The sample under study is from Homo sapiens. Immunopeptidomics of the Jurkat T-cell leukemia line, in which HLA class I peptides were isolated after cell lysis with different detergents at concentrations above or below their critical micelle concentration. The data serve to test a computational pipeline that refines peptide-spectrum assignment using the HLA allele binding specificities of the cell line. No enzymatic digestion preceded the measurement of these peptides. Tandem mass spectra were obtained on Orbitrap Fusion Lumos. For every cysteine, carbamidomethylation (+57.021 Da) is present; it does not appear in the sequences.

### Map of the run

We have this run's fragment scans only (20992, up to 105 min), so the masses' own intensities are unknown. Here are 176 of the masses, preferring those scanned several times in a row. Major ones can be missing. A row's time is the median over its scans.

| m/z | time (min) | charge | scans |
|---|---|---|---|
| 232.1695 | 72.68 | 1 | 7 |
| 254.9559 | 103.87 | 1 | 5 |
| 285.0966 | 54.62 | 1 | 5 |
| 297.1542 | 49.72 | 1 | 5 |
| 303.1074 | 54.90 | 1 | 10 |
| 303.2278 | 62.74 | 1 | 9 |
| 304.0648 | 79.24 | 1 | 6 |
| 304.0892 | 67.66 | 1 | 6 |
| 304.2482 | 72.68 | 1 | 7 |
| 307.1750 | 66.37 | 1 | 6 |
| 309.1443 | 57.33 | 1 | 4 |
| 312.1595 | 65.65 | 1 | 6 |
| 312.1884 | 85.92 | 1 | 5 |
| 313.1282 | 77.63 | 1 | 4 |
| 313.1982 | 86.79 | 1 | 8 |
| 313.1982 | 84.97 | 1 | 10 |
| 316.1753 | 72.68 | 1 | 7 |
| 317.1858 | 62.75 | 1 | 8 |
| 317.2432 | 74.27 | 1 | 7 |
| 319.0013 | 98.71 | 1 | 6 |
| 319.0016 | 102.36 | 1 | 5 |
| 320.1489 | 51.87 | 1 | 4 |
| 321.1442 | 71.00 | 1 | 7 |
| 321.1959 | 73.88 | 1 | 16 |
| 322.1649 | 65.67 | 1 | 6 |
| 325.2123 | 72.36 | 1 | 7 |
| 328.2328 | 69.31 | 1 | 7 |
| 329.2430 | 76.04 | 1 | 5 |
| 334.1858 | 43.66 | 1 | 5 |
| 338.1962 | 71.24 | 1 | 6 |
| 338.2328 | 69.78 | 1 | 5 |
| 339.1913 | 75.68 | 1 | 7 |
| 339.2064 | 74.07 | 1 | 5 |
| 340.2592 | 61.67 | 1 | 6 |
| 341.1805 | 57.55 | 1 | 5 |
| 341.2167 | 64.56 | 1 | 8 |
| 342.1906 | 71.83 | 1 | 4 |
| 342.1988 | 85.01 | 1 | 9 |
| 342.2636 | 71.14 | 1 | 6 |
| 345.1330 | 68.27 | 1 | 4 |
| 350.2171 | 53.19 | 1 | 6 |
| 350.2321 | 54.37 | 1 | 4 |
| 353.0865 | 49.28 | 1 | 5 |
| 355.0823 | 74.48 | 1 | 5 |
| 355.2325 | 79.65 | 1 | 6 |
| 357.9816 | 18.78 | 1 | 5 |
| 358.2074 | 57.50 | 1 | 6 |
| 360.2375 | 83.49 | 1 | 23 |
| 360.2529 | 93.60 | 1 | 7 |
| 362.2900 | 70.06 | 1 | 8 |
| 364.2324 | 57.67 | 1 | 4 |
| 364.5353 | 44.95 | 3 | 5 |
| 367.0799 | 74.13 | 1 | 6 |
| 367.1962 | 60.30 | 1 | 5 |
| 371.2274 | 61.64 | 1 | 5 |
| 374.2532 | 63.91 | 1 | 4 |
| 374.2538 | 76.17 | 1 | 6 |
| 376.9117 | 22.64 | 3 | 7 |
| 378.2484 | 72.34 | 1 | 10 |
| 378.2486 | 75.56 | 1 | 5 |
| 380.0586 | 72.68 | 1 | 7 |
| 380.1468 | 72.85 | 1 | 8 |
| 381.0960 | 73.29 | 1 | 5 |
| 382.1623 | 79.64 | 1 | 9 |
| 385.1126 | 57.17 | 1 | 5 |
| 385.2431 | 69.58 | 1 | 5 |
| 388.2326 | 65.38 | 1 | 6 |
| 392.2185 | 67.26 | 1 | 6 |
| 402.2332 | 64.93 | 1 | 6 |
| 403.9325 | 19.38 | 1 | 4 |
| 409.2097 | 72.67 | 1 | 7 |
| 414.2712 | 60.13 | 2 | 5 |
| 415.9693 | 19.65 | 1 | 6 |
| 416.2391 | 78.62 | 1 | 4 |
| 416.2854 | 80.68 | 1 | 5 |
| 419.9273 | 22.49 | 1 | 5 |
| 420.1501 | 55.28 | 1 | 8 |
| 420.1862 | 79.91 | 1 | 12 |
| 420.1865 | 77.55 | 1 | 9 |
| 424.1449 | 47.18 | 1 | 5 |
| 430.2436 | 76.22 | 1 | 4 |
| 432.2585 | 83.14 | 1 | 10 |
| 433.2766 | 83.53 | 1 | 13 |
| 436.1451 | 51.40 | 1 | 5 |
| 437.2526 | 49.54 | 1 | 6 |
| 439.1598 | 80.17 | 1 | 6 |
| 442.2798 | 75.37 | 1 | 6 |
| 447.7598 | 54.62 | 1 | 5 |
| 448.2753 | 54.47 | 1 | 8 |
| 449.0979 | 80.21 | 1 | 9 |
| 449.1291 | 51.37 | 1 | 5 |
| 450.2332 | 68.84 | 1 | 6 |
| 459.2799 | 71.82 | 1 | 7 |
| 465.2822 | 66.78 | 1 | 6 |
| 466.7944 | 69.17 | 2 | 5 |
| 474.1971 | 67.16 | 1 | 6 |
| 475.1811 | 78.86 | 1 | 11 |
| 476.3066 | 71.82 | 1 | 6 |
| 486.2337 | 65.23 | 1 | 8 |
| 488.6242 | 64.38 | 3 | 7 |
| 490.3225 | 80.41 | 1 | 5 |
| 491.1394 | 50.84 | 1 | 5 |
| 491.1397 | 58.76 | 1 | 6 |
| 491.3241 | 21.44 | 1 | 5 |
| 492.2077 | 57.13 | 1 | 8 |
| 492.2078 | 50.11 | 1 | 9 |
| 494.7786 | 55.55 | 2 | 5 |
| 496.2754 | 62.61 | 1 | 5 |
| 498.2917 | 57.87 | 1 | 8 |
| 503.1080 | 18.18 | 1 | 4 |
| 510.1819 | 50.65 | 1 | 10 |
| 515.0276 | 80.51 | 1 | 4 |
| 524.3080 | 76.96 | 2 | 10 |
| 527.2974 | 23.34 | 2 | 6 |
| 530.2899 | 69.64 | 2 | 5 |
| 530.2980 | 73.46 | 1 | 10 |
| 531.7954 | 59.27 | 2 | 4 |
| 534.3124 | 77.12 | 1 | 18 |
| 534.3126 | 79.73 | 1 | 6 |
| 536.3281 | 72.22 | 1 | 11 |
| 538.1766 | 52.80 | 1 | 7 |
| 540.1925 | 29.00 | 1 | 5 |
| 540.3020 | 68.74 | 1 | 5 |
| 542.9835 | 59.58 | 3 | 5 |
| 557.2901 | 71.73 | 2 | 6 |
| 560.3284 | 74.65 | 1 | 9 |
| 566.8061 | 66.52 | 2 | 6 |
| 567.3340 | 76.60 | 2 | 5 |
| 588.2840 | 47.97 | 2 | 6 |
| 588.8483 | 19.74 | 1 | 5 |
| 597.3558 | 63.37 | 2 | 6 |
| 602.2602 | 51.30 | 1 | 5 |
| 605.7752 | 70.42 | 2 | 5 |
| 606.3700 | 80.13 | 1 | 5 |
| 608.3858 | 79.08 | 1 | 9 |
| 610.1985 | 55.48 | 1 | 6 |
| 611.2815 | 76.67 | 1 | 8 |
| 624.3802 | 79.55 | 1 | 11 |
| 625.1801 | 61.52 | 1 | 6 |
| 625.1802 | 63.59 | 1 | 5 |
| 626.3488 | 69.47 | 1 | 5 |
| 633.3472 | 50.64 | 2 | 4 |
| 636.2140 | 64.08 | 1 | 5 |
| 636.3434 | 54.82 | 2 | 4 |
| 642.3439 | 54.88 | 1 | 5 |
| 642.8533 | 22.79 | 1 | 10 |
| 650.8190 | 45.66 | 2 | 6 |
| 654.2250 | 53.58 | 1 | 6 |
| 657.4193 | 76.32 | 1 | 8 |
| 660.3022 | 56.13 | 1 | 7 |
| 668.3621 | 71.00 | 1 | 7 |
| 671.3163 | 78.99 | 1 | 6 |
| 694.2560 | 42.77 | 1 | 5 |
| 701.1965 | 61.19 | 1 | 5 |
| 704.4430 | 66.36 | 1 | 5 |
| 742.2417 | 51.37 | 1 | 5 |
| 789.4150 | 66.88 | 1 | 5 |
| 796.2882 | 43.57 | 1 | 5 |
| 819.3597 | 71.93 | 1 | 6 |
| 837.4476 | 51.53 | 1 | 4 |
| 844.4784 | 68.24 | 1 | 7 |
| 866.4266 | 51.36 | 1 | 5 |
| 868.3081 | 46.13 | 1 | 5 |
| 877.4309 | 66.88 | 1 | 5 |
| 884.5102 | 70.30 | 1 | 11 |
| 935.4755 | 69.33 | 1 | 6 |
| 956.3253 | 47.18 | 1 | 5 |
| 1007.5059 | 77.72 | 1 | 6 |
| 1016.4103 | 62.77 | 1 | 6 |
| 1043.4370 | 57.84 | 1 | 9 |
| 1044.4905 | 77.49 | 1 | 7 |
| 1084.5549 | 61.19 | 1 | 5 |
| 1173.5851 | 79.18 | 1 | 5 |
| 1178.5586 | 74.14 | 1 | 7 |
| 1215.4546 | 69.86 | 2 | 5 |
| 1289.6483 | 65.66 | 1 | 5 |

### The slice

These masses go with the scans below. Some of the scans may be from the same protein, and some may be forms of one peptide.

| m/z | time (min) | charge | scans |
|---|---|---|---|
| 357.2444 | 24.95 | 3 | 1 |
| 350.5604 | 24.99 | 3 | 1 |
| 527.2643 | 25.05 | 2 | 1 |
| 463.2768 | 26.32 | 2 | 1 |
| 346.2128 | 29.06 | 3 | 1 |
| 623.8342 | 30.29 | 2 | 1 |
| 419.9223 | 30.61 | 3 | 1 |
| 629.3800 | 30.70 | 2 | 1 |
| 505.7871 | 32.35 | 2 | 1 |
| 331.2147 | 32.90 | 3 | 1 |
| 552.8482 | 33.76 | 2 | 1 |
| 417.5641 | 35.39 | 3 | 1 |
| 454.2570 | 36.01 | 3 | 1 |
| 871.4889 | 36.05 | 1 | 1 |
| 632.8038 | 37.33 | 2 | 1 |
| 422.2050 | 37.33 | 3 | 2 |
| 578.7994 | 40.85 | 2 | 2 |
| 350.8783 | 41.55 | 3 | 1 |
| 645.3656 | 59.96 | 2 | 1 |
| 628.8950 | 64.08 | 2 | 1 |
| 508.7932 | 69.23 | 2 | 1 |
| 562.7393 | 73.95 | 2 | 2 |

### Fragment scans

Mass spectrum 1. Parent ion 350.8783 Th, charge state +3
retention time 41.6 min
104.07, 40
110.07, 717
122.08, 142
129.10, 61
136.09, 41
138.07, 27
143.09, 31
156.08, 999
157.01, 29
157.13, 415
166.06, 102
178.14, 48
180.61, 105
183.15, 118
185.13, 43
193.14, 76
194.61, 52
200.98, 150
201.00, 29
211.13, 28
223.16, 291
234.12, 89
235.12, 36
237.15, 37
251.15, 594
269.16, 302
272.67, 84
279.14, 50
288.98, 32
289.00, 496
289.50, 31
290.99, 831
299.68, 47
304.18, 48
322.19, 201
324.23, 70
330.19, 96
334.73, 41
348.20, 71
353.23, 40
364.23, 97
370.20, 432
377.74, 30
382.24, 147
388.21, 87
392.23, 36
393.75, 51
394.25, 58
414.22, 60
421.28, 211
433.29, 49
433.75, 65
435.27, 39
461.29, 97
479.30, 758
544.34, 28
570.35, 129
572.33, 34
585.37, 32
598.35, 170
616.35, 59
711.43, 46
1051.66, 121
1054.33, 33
Leading candidate: ALHLHPLLH (0.99)
Fragment annotation:
156.08 y1
269.16 y2
382.24 y3
479.30 y4
616.35 y5
433.75 y7 2+
289.50 y7 3+
185.13 b2
322.19 b3
435.27 b4
572.33 b5
138.07 y1-H2O
251.15 y2-H2O
364.23 y3-H2O
461.29 y4-H2O
304.18 b3-H2O
157.13 a2
544.34 a5
324.23 internal PLL
348.20 internal LHP
388.21 internal HLH
110.07 immonium H

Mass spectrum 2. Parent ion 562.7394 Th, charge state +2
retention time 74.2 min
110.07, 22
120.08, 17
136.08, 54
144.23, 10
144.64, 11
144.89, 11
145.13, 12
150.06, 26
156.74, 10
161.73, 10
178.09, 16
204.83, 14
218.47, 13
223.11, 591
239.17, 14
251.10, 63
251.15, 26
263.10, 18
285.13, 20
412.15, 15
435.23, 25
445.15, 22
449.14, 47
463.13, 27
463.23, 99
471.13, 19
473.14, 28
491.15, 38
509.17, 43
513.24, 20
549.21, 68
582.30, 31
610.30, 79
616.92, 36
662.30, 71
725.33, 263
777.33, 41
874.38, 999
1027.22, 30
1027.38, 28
Leading candidate: SYPDIHFDM (0.99)
Fragment annotation:
150.06 y1
412.15 y3
549.21 y4
662.30 y5
777.33 y6
874.38 y7
251.10 b2
223.11 a2
251.15 internal IH
263.10 internal FD
285.13 internal HF
463.23 internal PDIH
513.24 internal DIHF
610.30 internal PDIHF
725.33 internal PDIHFD
110.07 immonium H
120.08 immonium F
136.08 immonium Y

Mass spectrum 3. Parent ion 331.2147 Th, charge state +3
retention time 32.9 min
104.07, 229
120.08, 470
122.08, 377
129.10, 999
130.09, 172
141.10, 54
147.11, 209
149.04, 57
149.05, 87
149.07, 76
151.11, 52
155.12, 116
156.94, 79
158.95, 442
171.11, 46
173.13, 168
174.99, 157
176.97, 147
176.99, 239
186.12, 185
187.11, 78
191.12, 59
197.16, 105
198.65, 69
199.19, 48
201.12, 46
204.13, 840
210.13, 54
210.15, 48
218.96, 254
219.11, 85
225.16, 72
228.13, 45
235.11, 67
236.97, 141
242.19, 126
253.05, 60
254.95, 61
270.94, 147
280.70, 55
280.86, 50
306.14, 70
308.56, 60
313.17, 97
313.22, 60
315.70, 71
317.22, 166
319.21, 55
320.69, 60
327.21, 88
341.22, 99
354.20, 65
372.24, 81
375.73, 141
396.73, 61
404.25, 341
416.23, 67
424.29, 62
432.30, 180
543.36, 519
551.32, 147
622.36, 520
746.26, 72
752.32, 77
Leading candidate: KLKAFSIGK (0.99)
Fragment annotation:
147.11 y1
204.13 y2
317.22 y3
404.25 y4
551.32 y5
622.36 y6
375.73 y7 2+
242.19 b2
129.10 y1-H2O
130.09 y1-NH3
186.12 y2-H2O
187.11 y2-NH3
225.16 b2-NH3
424.29 b4-NH3
306.14 internal AFS
313.22 internal LKA
120.08 immonium F

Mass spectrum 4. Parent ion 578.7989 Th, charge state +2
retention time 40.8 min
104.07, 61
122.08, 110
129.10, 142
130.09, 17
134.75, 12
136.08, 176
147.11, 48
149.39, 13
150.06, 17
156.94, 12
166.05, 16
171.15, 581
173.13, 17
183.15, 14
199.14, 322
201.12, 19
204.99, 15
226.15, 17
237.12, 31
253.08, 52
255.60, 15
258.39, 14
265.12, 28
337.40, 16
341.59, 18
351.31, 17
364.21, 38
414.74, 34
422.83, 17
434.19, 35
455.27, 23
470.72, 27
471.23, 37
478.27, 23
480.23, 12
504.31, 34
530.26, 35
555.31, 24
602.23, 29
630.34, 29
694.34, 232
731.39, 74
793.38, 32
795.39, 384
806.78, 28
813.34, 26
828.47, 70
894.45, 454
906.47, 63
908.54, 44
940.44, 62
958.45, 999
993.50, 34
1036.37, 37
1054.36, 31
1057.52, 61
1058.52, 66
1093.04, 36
Leading candidate: VVYTSEM[+15.9949]ALK (0.99)
Fragment annotation:
147.11 y1
478.27 y4
694.34 y6
795.39 y7
958.45 y8
1057.52 y9
199.14 b2
129.10 y1-H2O
130.09 y1-NH3
630.34 y6-CH4SO
731.39 y7-CH4SO
894.45 y8-CH4SO
940.44 y8-H2O
470.72 y8-H2O 2+
171.15 a2
237.12 internal YT-CO
265.12 internal YT
136.08 immonium Y
1058.52 y9 iso1

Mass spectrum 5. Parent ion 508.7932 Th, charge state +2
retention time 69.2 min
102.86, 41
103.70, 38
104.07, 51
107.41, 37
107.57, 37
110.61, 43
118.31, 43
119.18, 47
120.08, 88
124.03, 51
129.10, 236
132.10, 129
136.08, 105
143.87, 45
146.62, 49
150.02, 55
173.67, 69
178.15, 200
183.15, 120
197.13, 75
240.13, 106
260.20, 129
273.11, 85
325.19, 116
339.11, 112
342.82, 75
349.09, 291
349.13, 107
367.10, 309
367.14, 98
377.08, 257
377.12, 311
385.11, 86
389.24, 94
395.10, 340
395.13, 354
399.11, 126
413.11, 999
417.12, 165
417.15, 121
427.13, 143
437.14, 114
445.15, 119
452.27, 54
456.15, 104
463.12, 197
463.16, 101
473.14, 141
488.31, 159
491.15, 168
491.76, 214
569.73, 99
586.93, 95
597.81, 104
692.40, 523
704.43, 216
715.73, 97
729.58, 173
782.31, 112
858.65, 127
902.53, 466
Leading candidate: NPIGFVEKL (0.99)
Fragment annotation:
132.10 y1
260.20 y2
389.24 y3
488.31 y4
692.40 y6
902.53 y8
325.19 b3
120.08 immonium F

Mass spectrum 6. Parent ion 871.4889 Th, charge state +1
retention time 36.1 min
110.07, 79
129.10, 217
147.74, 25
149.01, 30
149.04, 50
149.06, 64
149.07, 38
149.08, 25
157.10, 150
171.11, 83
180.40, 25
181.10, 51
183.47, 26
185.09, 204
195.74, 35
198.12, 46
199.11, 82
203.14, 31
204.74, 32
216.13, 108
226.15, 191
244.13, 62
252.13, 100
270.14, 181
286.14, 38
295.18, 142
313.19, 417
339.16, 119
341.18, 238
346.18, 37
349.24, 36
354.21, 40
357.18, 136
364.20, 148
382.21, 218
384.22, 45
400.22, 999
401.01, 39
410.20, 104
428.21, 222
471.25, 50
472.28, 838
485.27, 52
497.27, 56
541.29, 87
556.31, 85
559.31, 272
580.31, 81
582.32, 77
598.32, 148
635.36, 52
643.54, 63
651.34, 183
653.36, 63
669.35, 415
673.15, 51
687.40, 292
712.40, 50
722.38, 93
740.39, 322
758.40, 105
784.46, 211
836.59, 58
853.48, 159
Leading candidate: SPKSPTAAL (0.99)
Fragment annotation:
203.14 y2
472.28 y5
559.31 y6
687.40 y7
784.46 y8
185.09 b2
313.19 b3
400.22 b4
497.27 b5
598.32 b6
669.35 b7
740.39 b8
541.29 y6-H2O
382.21 b4-H2O
580.31 b6-H2O
651.34 b7-H2O
722.38 b8-H2O
157.10 a2
712.40 a8
853.48 precursor-H2O
171.11 internal PT-CO
181.10 internal PT-H2O
198.12 internal KS-H2O
199.11 internal PT
216.13 internal KS
226.15 internal PK
244.13 internal TAA
252.13 internal PTA-H2O
270.14 internal PTA
286.14 internal SPT
341.18 internal PTAA
357.18 internal SPTA
582.32 internal PKSPTA

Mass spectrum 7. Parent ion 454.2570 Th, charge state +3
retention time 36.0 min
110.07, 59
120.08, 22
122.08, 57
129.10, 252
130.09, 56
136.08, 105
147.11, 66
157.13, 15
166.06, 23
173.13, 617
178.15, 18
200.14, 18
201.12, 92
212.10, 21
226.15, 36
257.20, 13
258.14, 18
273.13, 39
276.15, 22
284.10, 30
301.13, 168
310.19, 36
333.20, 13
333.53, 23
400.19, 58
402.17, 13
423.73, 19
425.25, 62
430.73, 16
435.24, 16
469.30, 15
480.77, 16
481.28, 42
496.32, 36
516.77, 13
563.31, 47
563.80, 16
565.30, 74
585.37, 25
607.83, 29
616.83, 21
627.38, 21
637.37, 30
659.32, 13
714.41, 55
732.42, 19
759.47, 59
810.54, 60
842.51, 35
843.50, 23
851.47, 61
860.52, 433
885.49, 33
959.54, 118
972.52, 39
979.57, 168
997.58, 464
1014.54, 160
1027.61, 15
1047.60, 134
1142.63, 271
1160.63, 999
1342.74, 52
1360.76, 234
Leading candidate: SIYHTTRLLEK (0.99)
Fragment annotation:
147.11 y1
276.15 y2
759.47 y6
860.52 y7
997.58 y8
333.20 y8 3+
1160.63 y9
637.37 y10 2+
425.25 y10 3+
201.12 b2
972.52 b8
607.83 b10 2+
129.10 y1-H2O
130.09 y1-NH3
258.14 y2-H2O
842.51 y7-H2O
979.57 y8-H2O
1142.63 y9-H2O
173.13 a2
1360.76 precursor
273.13 internal YH-CO
301.13 internal YH
402.17 internal YHT
110.07 immonium H
136.08 immonium Y

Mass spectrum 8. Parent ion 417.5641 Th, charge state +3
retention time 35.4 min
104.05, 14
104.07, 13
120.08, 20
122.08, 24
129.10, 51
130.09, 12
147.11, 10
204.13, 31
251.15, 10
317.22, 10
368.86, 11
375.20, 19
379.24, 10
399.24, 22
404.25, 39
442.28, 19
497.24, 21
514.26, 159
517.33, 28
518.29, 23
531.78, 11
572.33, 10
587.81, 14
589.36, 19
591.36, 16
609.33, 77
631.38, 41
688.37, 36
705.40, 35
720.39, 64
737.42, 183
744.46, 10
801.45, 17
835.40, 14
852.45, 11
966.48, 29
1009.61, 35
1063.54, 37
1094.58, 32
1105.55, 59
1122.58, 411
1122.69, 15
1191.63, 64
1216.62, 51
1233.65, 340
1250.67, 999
Leading candidate: RLEDMFRRK (0.99)
Fragment annotation:
147.11 y1
737.42 y5
852.45 y6
1094.58 y8
399.24 b3
514.26 b4
129.10 y1-H2O
130.09 y1-NH3
589.36 y4-NH3
720.39 y5-NH3
497.24 b4-NH3
1250.67 precursor
104.05 immonium M
120.08 immonium F

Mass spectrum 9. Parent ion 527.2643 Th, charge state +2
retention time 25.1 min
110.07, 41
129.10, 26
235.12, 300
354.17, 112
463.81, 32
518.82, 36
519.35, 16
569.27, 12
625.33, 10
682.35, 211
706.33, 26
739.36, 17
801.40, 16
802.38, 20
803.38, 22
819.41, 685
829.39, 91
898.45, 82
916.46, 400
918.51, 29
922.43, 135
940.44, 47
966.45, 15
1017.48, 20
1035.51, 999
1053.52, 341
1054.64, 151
Leading candidate: HPHGSYSRL (0.99)
Fragment annotation:
625.33 y5
682.35 y6
819.41 y7
916.46 y8
235.12 b2
922.43 b8
801.40 y7-H2O
802.38 y7-NH3
898.45 y8-H2O
354.17 b3-H2O
1053.52 precursor
110.07 immonium H

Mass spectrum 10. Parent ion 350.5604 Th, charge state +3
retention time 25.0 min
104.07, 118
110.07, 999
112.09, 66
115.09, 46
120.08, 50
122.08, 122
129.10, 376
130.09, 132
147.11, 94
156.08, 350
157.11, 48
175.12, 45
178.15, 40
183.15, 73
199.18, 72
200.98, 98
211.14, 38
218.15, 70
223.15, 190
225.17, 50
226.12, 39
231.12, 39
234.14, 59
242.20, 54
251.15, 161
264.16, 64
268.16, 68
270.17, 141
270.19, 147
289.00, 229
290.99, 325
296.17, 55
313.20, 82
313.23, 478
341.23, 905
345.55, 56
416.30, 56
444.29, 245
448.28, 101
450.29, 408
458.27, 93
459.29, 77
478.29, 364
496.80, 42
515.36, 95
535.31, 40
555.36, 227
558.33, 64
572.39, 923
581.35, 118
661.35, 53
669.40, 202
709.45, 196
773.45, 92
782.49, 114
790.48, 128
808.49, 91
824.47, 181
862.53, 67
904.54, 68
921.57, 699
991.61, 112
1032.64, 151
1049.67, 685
Leading candidate: RLAHGVRLK (0.99)
Fragment annotation:
147.11 y1
416.30 y3
515.36 y4
572.39 y5
709.45 y6
270.19 b2
341.23 b3
478.29 b4
535.31 b5
268.16 b5 2+
790.48 b7
129.10 y1-H2O
130.09 y1-NH3
555.36 y5-NH3
773.45 b7-NH3
242.20 a2
313.23 a3
450.29 a4
1049.67 precursor
313.20 internal GVR
110.07 immonium H
112.09 immonium R-NH3

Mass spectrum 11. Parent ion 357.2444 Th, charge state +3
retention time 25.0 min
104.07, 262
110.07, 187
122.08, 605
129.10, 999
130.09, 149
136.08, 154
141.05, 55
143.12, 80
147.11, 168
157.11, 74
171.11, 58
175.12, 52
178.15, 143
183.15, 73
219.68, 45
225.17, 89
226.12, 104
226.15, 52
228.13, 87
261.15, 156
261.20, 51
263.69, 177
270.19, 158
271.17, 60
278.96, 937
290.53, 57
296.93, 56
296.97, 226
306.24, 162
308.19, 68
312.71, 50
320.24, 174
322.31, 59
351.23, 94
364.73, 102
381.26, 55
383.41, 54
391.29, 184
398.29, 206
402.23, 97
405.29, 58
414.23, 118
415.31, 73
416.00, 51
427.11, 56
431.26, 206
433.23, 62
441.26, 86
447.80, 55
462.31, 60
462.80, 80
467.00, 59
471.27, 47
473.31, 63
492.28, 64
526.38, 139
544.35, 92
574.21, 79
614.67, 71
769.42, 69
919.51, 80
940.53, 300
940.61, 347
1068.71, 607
Leading candidate: RLKKLGINK (0.99)
Fragment annotation:
147.11 y1
261.15 y2
431.26 y4
544.35 y5
270.19 b2
398.29 b3
526.38 b4
263.69 b4 2+
320.24 b5 2+
405.29 b7 2+
462.31 b8 2+
129.10 y1-H2O
130.09 y1-NH3
381.26 b3-NH3

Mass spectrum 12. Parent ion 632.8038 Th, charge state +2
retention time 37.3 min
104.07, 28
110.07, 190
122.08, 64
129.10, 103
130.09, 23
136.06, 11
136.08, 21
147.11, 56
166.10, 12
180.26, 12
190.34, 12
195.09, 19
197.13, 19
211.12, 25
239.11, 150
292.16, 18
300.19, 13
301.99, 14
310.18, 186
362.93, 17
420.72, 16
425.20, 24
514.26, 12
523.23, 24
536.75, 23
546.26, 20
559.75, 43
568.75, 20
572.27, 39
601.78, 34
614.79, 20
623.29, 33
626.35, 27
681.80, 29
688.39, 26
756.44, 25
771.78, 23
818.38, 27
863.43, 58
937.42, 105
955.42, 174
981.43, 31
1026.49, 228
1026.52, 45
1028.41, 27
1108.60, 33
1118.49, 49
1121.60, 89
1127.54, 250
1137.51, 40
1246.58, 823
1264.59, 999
Leading candidate: HTYYKFDYK (0.99)
Fragment annotation:
147.11 y1
310.18 y2
425.20 y3
572.27 y4
863.43 y6
1026.49 y7
1127.54 y8
239.11 b2
955.42 b7
1118.49 b8
559.75 b8 2+
129.10 y1-H2O
130.09 y1-NH3
292.16 y2-H2O
937.42 b7-H2O
211.12 a2
1264.59 precursor
110.07 immonium H
136.08 immonium Y

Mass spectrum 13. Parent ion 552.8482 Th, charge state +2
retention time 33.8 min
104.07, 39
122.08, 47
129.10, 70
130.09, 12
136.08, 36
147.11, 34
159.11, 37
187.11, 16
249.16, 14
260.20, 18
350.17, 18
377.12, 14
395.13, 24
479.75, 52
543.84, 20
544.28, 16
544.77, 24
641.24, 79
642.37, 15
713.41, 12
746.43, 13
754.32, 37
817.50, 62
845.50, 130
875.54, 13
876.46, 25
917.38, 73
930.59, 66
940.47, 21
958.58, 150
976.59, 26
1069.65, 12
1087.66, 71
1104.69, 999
Leading candidate: KTVRFNVLK (0.99)
Fragment annotation:
147.11 y1
260.20 y2
875.54 y7
976.59 y8
746.43 b6
845.50 b7
958.58 b8
129.10 y1-H2O
130.09 y1-NH3
817.50 a7
930.59 a8
543.84 precursor-H2O 2+
1104.69 precursor

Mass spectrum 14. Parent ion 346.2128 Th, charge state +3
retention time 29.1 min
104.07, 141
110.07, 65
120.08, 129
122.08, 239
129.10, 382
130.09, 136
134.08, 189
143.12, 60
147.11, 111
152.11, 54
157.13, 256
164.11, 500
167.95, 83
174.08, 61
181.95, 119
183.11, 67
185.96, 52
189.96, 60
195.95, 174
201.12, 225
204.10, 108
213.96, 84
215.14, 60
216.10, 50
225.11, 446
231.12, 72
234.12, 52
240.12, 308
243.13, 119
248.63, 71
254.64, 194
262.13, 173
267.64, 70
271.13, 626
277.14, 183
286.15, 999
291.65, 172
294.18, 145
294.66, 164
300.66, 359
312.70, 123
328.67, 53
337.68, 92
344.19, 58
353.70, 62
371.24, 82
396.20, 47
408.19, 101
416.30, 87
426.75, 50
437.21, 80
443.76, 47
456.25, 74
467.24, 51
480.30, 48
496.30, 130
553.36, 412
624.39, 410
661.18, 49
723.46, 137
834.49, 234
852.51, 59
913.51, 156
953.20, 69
Leading candidate: ALEVAHRLK (0.99)
Fragment annotation:
147.11 y1
416.30 y3
553.36 y4
624.39 y5
312.70 y5 2+
723.46 y6
852.51 y7
426.75 y7 2+
129.10 y1-H2O
130.09 y1-NH3
834.49 y7-H2O
157.13 a2
437.21 internal EVAH
110.07 immonium H

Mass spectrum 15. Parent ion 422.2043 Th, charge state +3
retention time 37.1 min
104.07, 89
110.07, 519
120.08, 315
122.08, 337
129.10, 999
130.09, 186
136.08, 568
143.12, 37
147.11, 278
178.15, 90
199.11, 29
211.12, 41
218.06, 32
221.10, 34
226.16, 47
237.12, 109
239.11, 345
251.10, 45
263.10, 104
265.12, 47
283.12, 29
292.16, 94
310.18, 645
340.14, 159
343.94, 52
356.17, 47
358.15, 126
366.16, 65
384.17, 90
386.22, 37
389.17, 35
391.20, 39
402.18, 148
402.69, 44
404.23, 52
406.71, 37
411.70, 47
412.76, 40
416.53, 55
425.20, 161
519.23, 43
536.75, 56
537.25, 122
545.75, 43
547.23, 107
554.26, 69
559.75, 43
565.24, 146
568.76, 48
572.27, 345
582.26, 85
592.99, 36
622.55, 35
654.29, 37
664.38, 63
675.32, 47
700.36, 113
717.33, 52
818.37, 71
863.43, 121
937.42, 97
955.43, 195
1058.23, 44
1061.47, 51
Same neutral mass as scan 12, in a different charge state and at about the same time. The peaks in common include scan 12's b2, b7, b8 2+, y1, y2, y3, y4 and y6.
Leading candidate: HTYYKFDYK (0.99)
Fragment annotation:
147.11 y1
310.18 y2
425.20 y3
572.27 y4
700.36 y5
863.43 y6
239.11 b2
402.18 b3
565.24 b4
955.43 b7
559.75 b8 2+
129.10 y1-H2O
130.09 y1-NH3
292.16 y2-H2O
554.26 y4-H2O
221.10 b2-H2O
384.17 b3-H2O
547.23 b4-H2O
675.32 b5-H2O
411.70 b6-H2O 2+
937.42 b7-H2O
211.12 a2
537.25 a4
416.53 precursor-NH3 3+
237.12 internal TY-CO
263.10 internal FD
265.12 internal TY
391.20 internal KFD
110.07 immonium H
120.08 immonium F
136.08 immonium Y

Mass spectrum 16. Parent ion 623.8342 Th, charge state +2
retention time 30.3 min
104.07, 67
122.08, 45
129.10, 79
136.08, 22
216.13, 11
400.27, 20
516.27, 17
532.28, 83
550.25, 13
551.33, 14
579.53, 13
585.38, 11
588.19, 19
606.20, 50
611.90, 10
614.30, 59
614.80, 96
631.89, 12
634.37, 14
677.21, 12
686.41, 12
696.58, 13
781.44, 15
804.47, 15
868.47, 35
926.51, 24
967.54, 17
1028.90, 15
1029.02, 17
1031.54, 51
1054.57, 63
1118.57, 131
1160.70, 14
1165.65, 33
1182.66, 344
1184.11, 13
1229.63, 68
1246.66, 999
Leading candidate: KSYSFIARM[+15.9949]K (0.90)
Fragment annotation:
634.37 y5
781.44 y6
868.47 y7
1031.54 y8
516.27 y8 2+
1118.57 y9
216.13 b2
129.10 y1-H2O
804.47 y7-CH4SO
967.54 y8-CH4SO
1054.57 y9-CH4SO
1246.66 precursor
136.08 immonium Y

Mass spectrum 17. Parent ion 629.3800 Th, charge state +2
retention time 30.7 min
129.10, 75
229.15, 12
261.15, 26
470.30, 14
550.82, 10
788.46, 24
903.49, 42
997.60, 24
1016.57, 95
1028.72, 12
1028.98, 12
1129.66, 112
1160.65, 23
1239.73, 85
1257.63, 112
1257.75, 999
Leading candidate: KLLDAKNTINK (0.99)
Fragment annotation:
261.15 y2
788.46 y7
903.49 y8
1016.57 y9
1129.66 y10
470.30 b4
997.60 b9
129.10 y1-H2O
1257.75 precursor

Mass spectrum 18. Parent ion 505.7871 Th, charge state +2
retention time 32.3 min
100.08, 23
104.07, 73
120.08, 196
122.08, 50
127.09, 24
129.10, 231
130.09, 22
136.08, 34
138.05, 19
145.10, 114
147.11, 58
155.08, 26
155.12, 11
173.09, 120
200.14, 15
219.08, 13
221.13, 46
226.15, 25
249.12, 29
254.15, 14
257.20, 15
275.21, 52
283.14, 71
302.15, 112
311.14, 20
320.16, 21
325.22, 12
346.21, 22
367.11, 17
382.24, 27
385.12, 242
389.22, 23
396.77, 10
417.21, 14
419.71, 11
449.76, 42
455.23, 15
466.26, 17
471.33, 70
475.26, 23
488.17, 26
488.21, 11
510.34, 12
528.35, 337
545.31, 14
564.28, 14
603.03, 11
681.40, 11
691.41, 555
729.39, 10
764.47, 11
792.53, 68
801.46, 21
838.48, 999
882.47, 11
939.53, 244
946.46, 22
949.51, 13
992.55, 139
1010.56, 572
Leading candidate: ATFYGPVKK (0.99)
Fragment annotation:
147.11 y1
275.21 y2
471.33 y4
528.35 y5
691.41 y6
346.21 y6 2+
838.48 y7
939.53 y8
173.09 b2
320.16 b3
129.10 y1-H2O
130.09 y1-NH3
257.20 y2-H2O
155.08 b2-H2O
302.15 b3-H2O
145.10 a2
1010.56 precursor
221.13 internal TF-CO
249.12 internal TF
254.15 internal GPV
283.14 internal FY-CO
311.14 internal FY
325.22 internal PVK
382.24 internal GPVK
417.21 internal YGPV
120.08 immonium F
136.08 immonium Y

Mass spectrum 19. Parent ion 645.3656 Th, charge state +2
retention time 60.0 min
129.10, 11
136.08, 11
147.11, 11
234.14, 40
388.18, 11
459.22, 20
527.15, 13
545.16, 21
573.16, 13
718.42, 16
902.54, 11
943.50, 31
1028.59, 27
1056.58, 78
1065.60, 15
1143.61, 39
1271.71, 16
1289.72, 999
Leading candidate: [-17.0265]-QIYAIRQSISK (0.99)
Fragment annotation:
147.11 y1
234.14 y2
718.42 y6
902.54 y8
1065.60 y9
388.18 b3
459.22 b4
943.50 b8
1056.58 b9
1143.61 b10
129.10 y1-H2O
1028.59 a9
1289.72 precursor
136.08 immonium Y

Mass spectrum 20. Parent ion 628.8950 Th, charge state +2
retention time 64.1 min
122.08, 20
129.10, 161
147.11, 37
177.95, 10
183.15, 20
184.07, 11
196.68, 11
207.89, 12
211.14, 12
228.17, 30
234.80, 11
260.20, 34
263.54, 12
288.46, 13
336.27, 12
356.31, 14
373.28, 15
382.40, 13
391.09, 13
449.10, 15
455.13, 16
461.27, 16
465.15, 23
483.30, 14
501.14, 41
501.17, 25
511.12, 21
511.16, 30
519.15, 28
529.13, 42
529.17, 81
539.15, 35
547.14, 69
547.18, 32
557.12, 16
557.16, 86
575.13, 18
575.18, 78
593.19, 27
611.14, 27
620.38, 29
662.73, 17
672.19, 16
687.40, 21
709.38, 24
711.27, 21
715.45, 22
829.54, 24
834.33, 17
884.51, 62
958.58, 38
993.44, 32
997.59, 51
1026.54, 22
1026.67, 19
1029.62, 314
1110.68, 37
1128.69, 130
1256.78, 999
Leading candidate: KVAEITELILK (0.99)
Fragment annotation:
147.11 y1
260.20 y2
373.28 y3
829.54 y7
958.58 y8
1029.62 y9
1128.69 y10
228.17 b2
884.51 b8
997.59 b9
1110.68 b10
129.10 y1-H2O
211.14 b2-NH3
620.38 precursor-NH3 2+
1256.78 precursor

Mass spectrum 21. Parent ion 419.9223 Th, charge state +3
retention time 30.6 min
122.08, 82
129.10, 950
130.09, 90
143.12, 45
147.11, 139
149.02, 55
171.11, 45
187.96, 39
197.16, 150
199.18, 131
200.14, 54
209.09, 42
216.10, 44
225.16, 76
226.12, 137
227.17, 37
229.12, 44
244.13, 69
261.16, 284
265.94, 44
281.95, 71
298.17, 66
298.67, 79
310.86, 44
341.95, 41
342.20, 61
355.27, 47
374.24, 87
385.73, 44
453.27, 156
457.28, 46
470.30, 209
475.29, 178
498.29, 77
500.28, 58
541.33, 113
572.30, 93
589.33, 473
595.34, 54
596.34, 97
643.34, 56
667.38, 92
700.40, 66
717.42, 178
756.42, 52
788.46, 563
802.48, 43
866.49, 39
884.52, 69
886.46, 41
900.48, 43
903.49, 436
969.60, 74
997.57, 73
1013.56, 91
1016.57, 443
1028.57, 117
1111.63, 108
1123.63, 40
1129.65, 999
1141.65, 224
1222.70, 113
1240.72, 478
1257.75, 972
The same neutral mass as scan 17, at another charge and at about the same time. Shared peaks include scan 17's b4, y2, y7, y8, y9 and y10.
Leading candidate: KLLDAKNTINK (0.99)
Fragment annotation:
147.11 y1
261.16 y2
374.24 y3
475.29 y4
589.33 y5
717.42 y6
788.46 y7
903.49 y8
1016.57 y9
1129.65 y10
355.27 b3
470.30 b4
541.33 b5
884.52 b8
129.10 y1-H2O
130.09 y1-NH3
244.13 y2-NH3
457.28 y4-H2O
572.30 y5-NH3
700.40 y6-NH3
385.73 y7-H2O 2+
886.46 y8-NH3
500.28 y9-NH3 2+
225.16 b2-NH3
453.27 b4-NH3
1257.75 precursor
199.18 internal LL-CO
200.14 internal AK
216.10 internal NT
227.17 internal LL
229.12 internal LD
342.20 internal LLD

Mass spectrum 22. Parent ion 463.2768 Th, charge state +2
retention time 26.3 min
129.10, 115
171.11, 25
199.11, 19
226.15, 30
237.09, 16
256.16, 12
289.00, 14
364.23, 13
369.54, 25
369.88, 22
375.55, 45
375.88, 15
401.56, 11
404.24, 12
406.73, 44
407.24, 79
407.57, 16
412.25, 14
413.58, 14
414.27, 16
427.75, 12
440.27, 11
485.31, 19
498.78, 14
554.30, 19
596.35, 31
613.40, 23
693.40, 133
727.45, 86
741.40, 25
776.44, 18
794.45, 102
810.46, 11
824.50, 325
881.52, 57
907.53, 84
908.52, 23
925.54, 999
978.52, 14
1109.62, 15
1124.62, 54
Leading candidate: TPNKAGPKL (0.99)
Fragment annotation:
414.27 y4
485.31 y5
613.40 y6
727.45 y7
364.23 y7 2+
824.50 y8
199.11 b2
794.45 b8
404.24 y8-NH3 2+
776.44 b8-H2O
171.11 a2
925.54 precursor

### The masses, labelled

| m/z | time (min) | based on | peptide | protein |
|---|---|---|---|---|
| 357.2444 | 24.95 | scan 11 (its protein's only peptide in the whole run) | RLKKLGINK | MTHFD1L (rests on one peptide) |
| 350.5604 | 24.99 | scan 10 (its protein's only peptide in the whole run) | RLAHGVRLK | BMS1 (rests on one peptide) |
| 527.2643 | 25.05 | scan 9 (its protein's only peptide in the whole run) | HPHGSYSRL | PSMB10 (rests on one peptide) |
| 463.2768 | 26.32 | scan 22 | TPNKAGPKL | GPATCH8 |
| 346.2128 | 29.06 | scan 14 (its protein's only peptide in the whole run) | ALEVAHRLK | ZBTB12 (rests on one peptide) |
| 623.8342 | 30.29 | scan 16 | KSYSFIARM[+15.9949]K | CHERP |
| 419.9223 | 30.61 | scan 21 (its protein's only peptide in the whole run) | KLLDAKNTINK | TJAP1 (rests on one peptide) |
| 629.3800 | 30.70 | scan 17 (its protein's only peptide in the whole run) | KLLDAKNTINK | TJAP1 (rests on one peptide) |
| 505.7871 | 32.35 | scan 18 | ATFYGPVKK | CUL3 |
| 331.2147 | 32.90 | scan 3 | KLKAFSIGK | U2SURP |
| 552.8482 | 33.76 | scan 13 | KTVRFNVLK | RPS11 |
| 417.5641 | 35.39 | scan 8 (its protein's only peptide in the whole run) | RLEDMFRRK | DDX55 (rests on one peptide) |
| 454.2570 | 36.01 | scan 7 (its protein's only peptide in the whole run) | SIYHTTRLLEK | ZSWIM3 (rests on one peptide) |
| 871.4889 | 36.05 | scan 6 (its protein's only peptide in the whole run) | SPKSPTAAL | CEP55 (rests on one peptide) |
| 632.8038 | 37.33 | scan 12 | HTYYKFDYK | EIF3CL (or a close relative) |
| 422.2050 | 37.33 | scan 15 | HTYYKFDYK | EIF3CL (or a close relative) |
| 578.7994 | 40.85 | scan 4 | VVYTSEM[+15.9949]ALK | CENPE |
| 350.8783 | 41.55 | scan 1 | ALHLHPLLH | GPATCH8 |
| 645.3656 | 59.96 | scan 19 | [-17.0265]-QIYAIRQSISK | RPS16 |
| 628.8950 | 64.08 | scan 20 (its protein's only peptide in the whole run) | KVAEITELILK | EXOSC9 (rests on one peptide) |
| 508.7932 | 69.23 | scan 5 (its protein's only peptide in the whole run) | NPIGFVEKL | ZZZ3 (rests on one peptide) |
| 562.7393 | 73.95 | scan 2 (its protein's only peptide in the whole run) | SYPDIHFDM | IKZF2 (rests on one peptide) |

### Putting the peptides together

- Scans 1 and 22: 2 peptides of G patch domain-containing protein 8 (GPATCH8, Q9UKJ3). These scans cover residues 1115-1123 and 1478-1486 of its 1502 residues.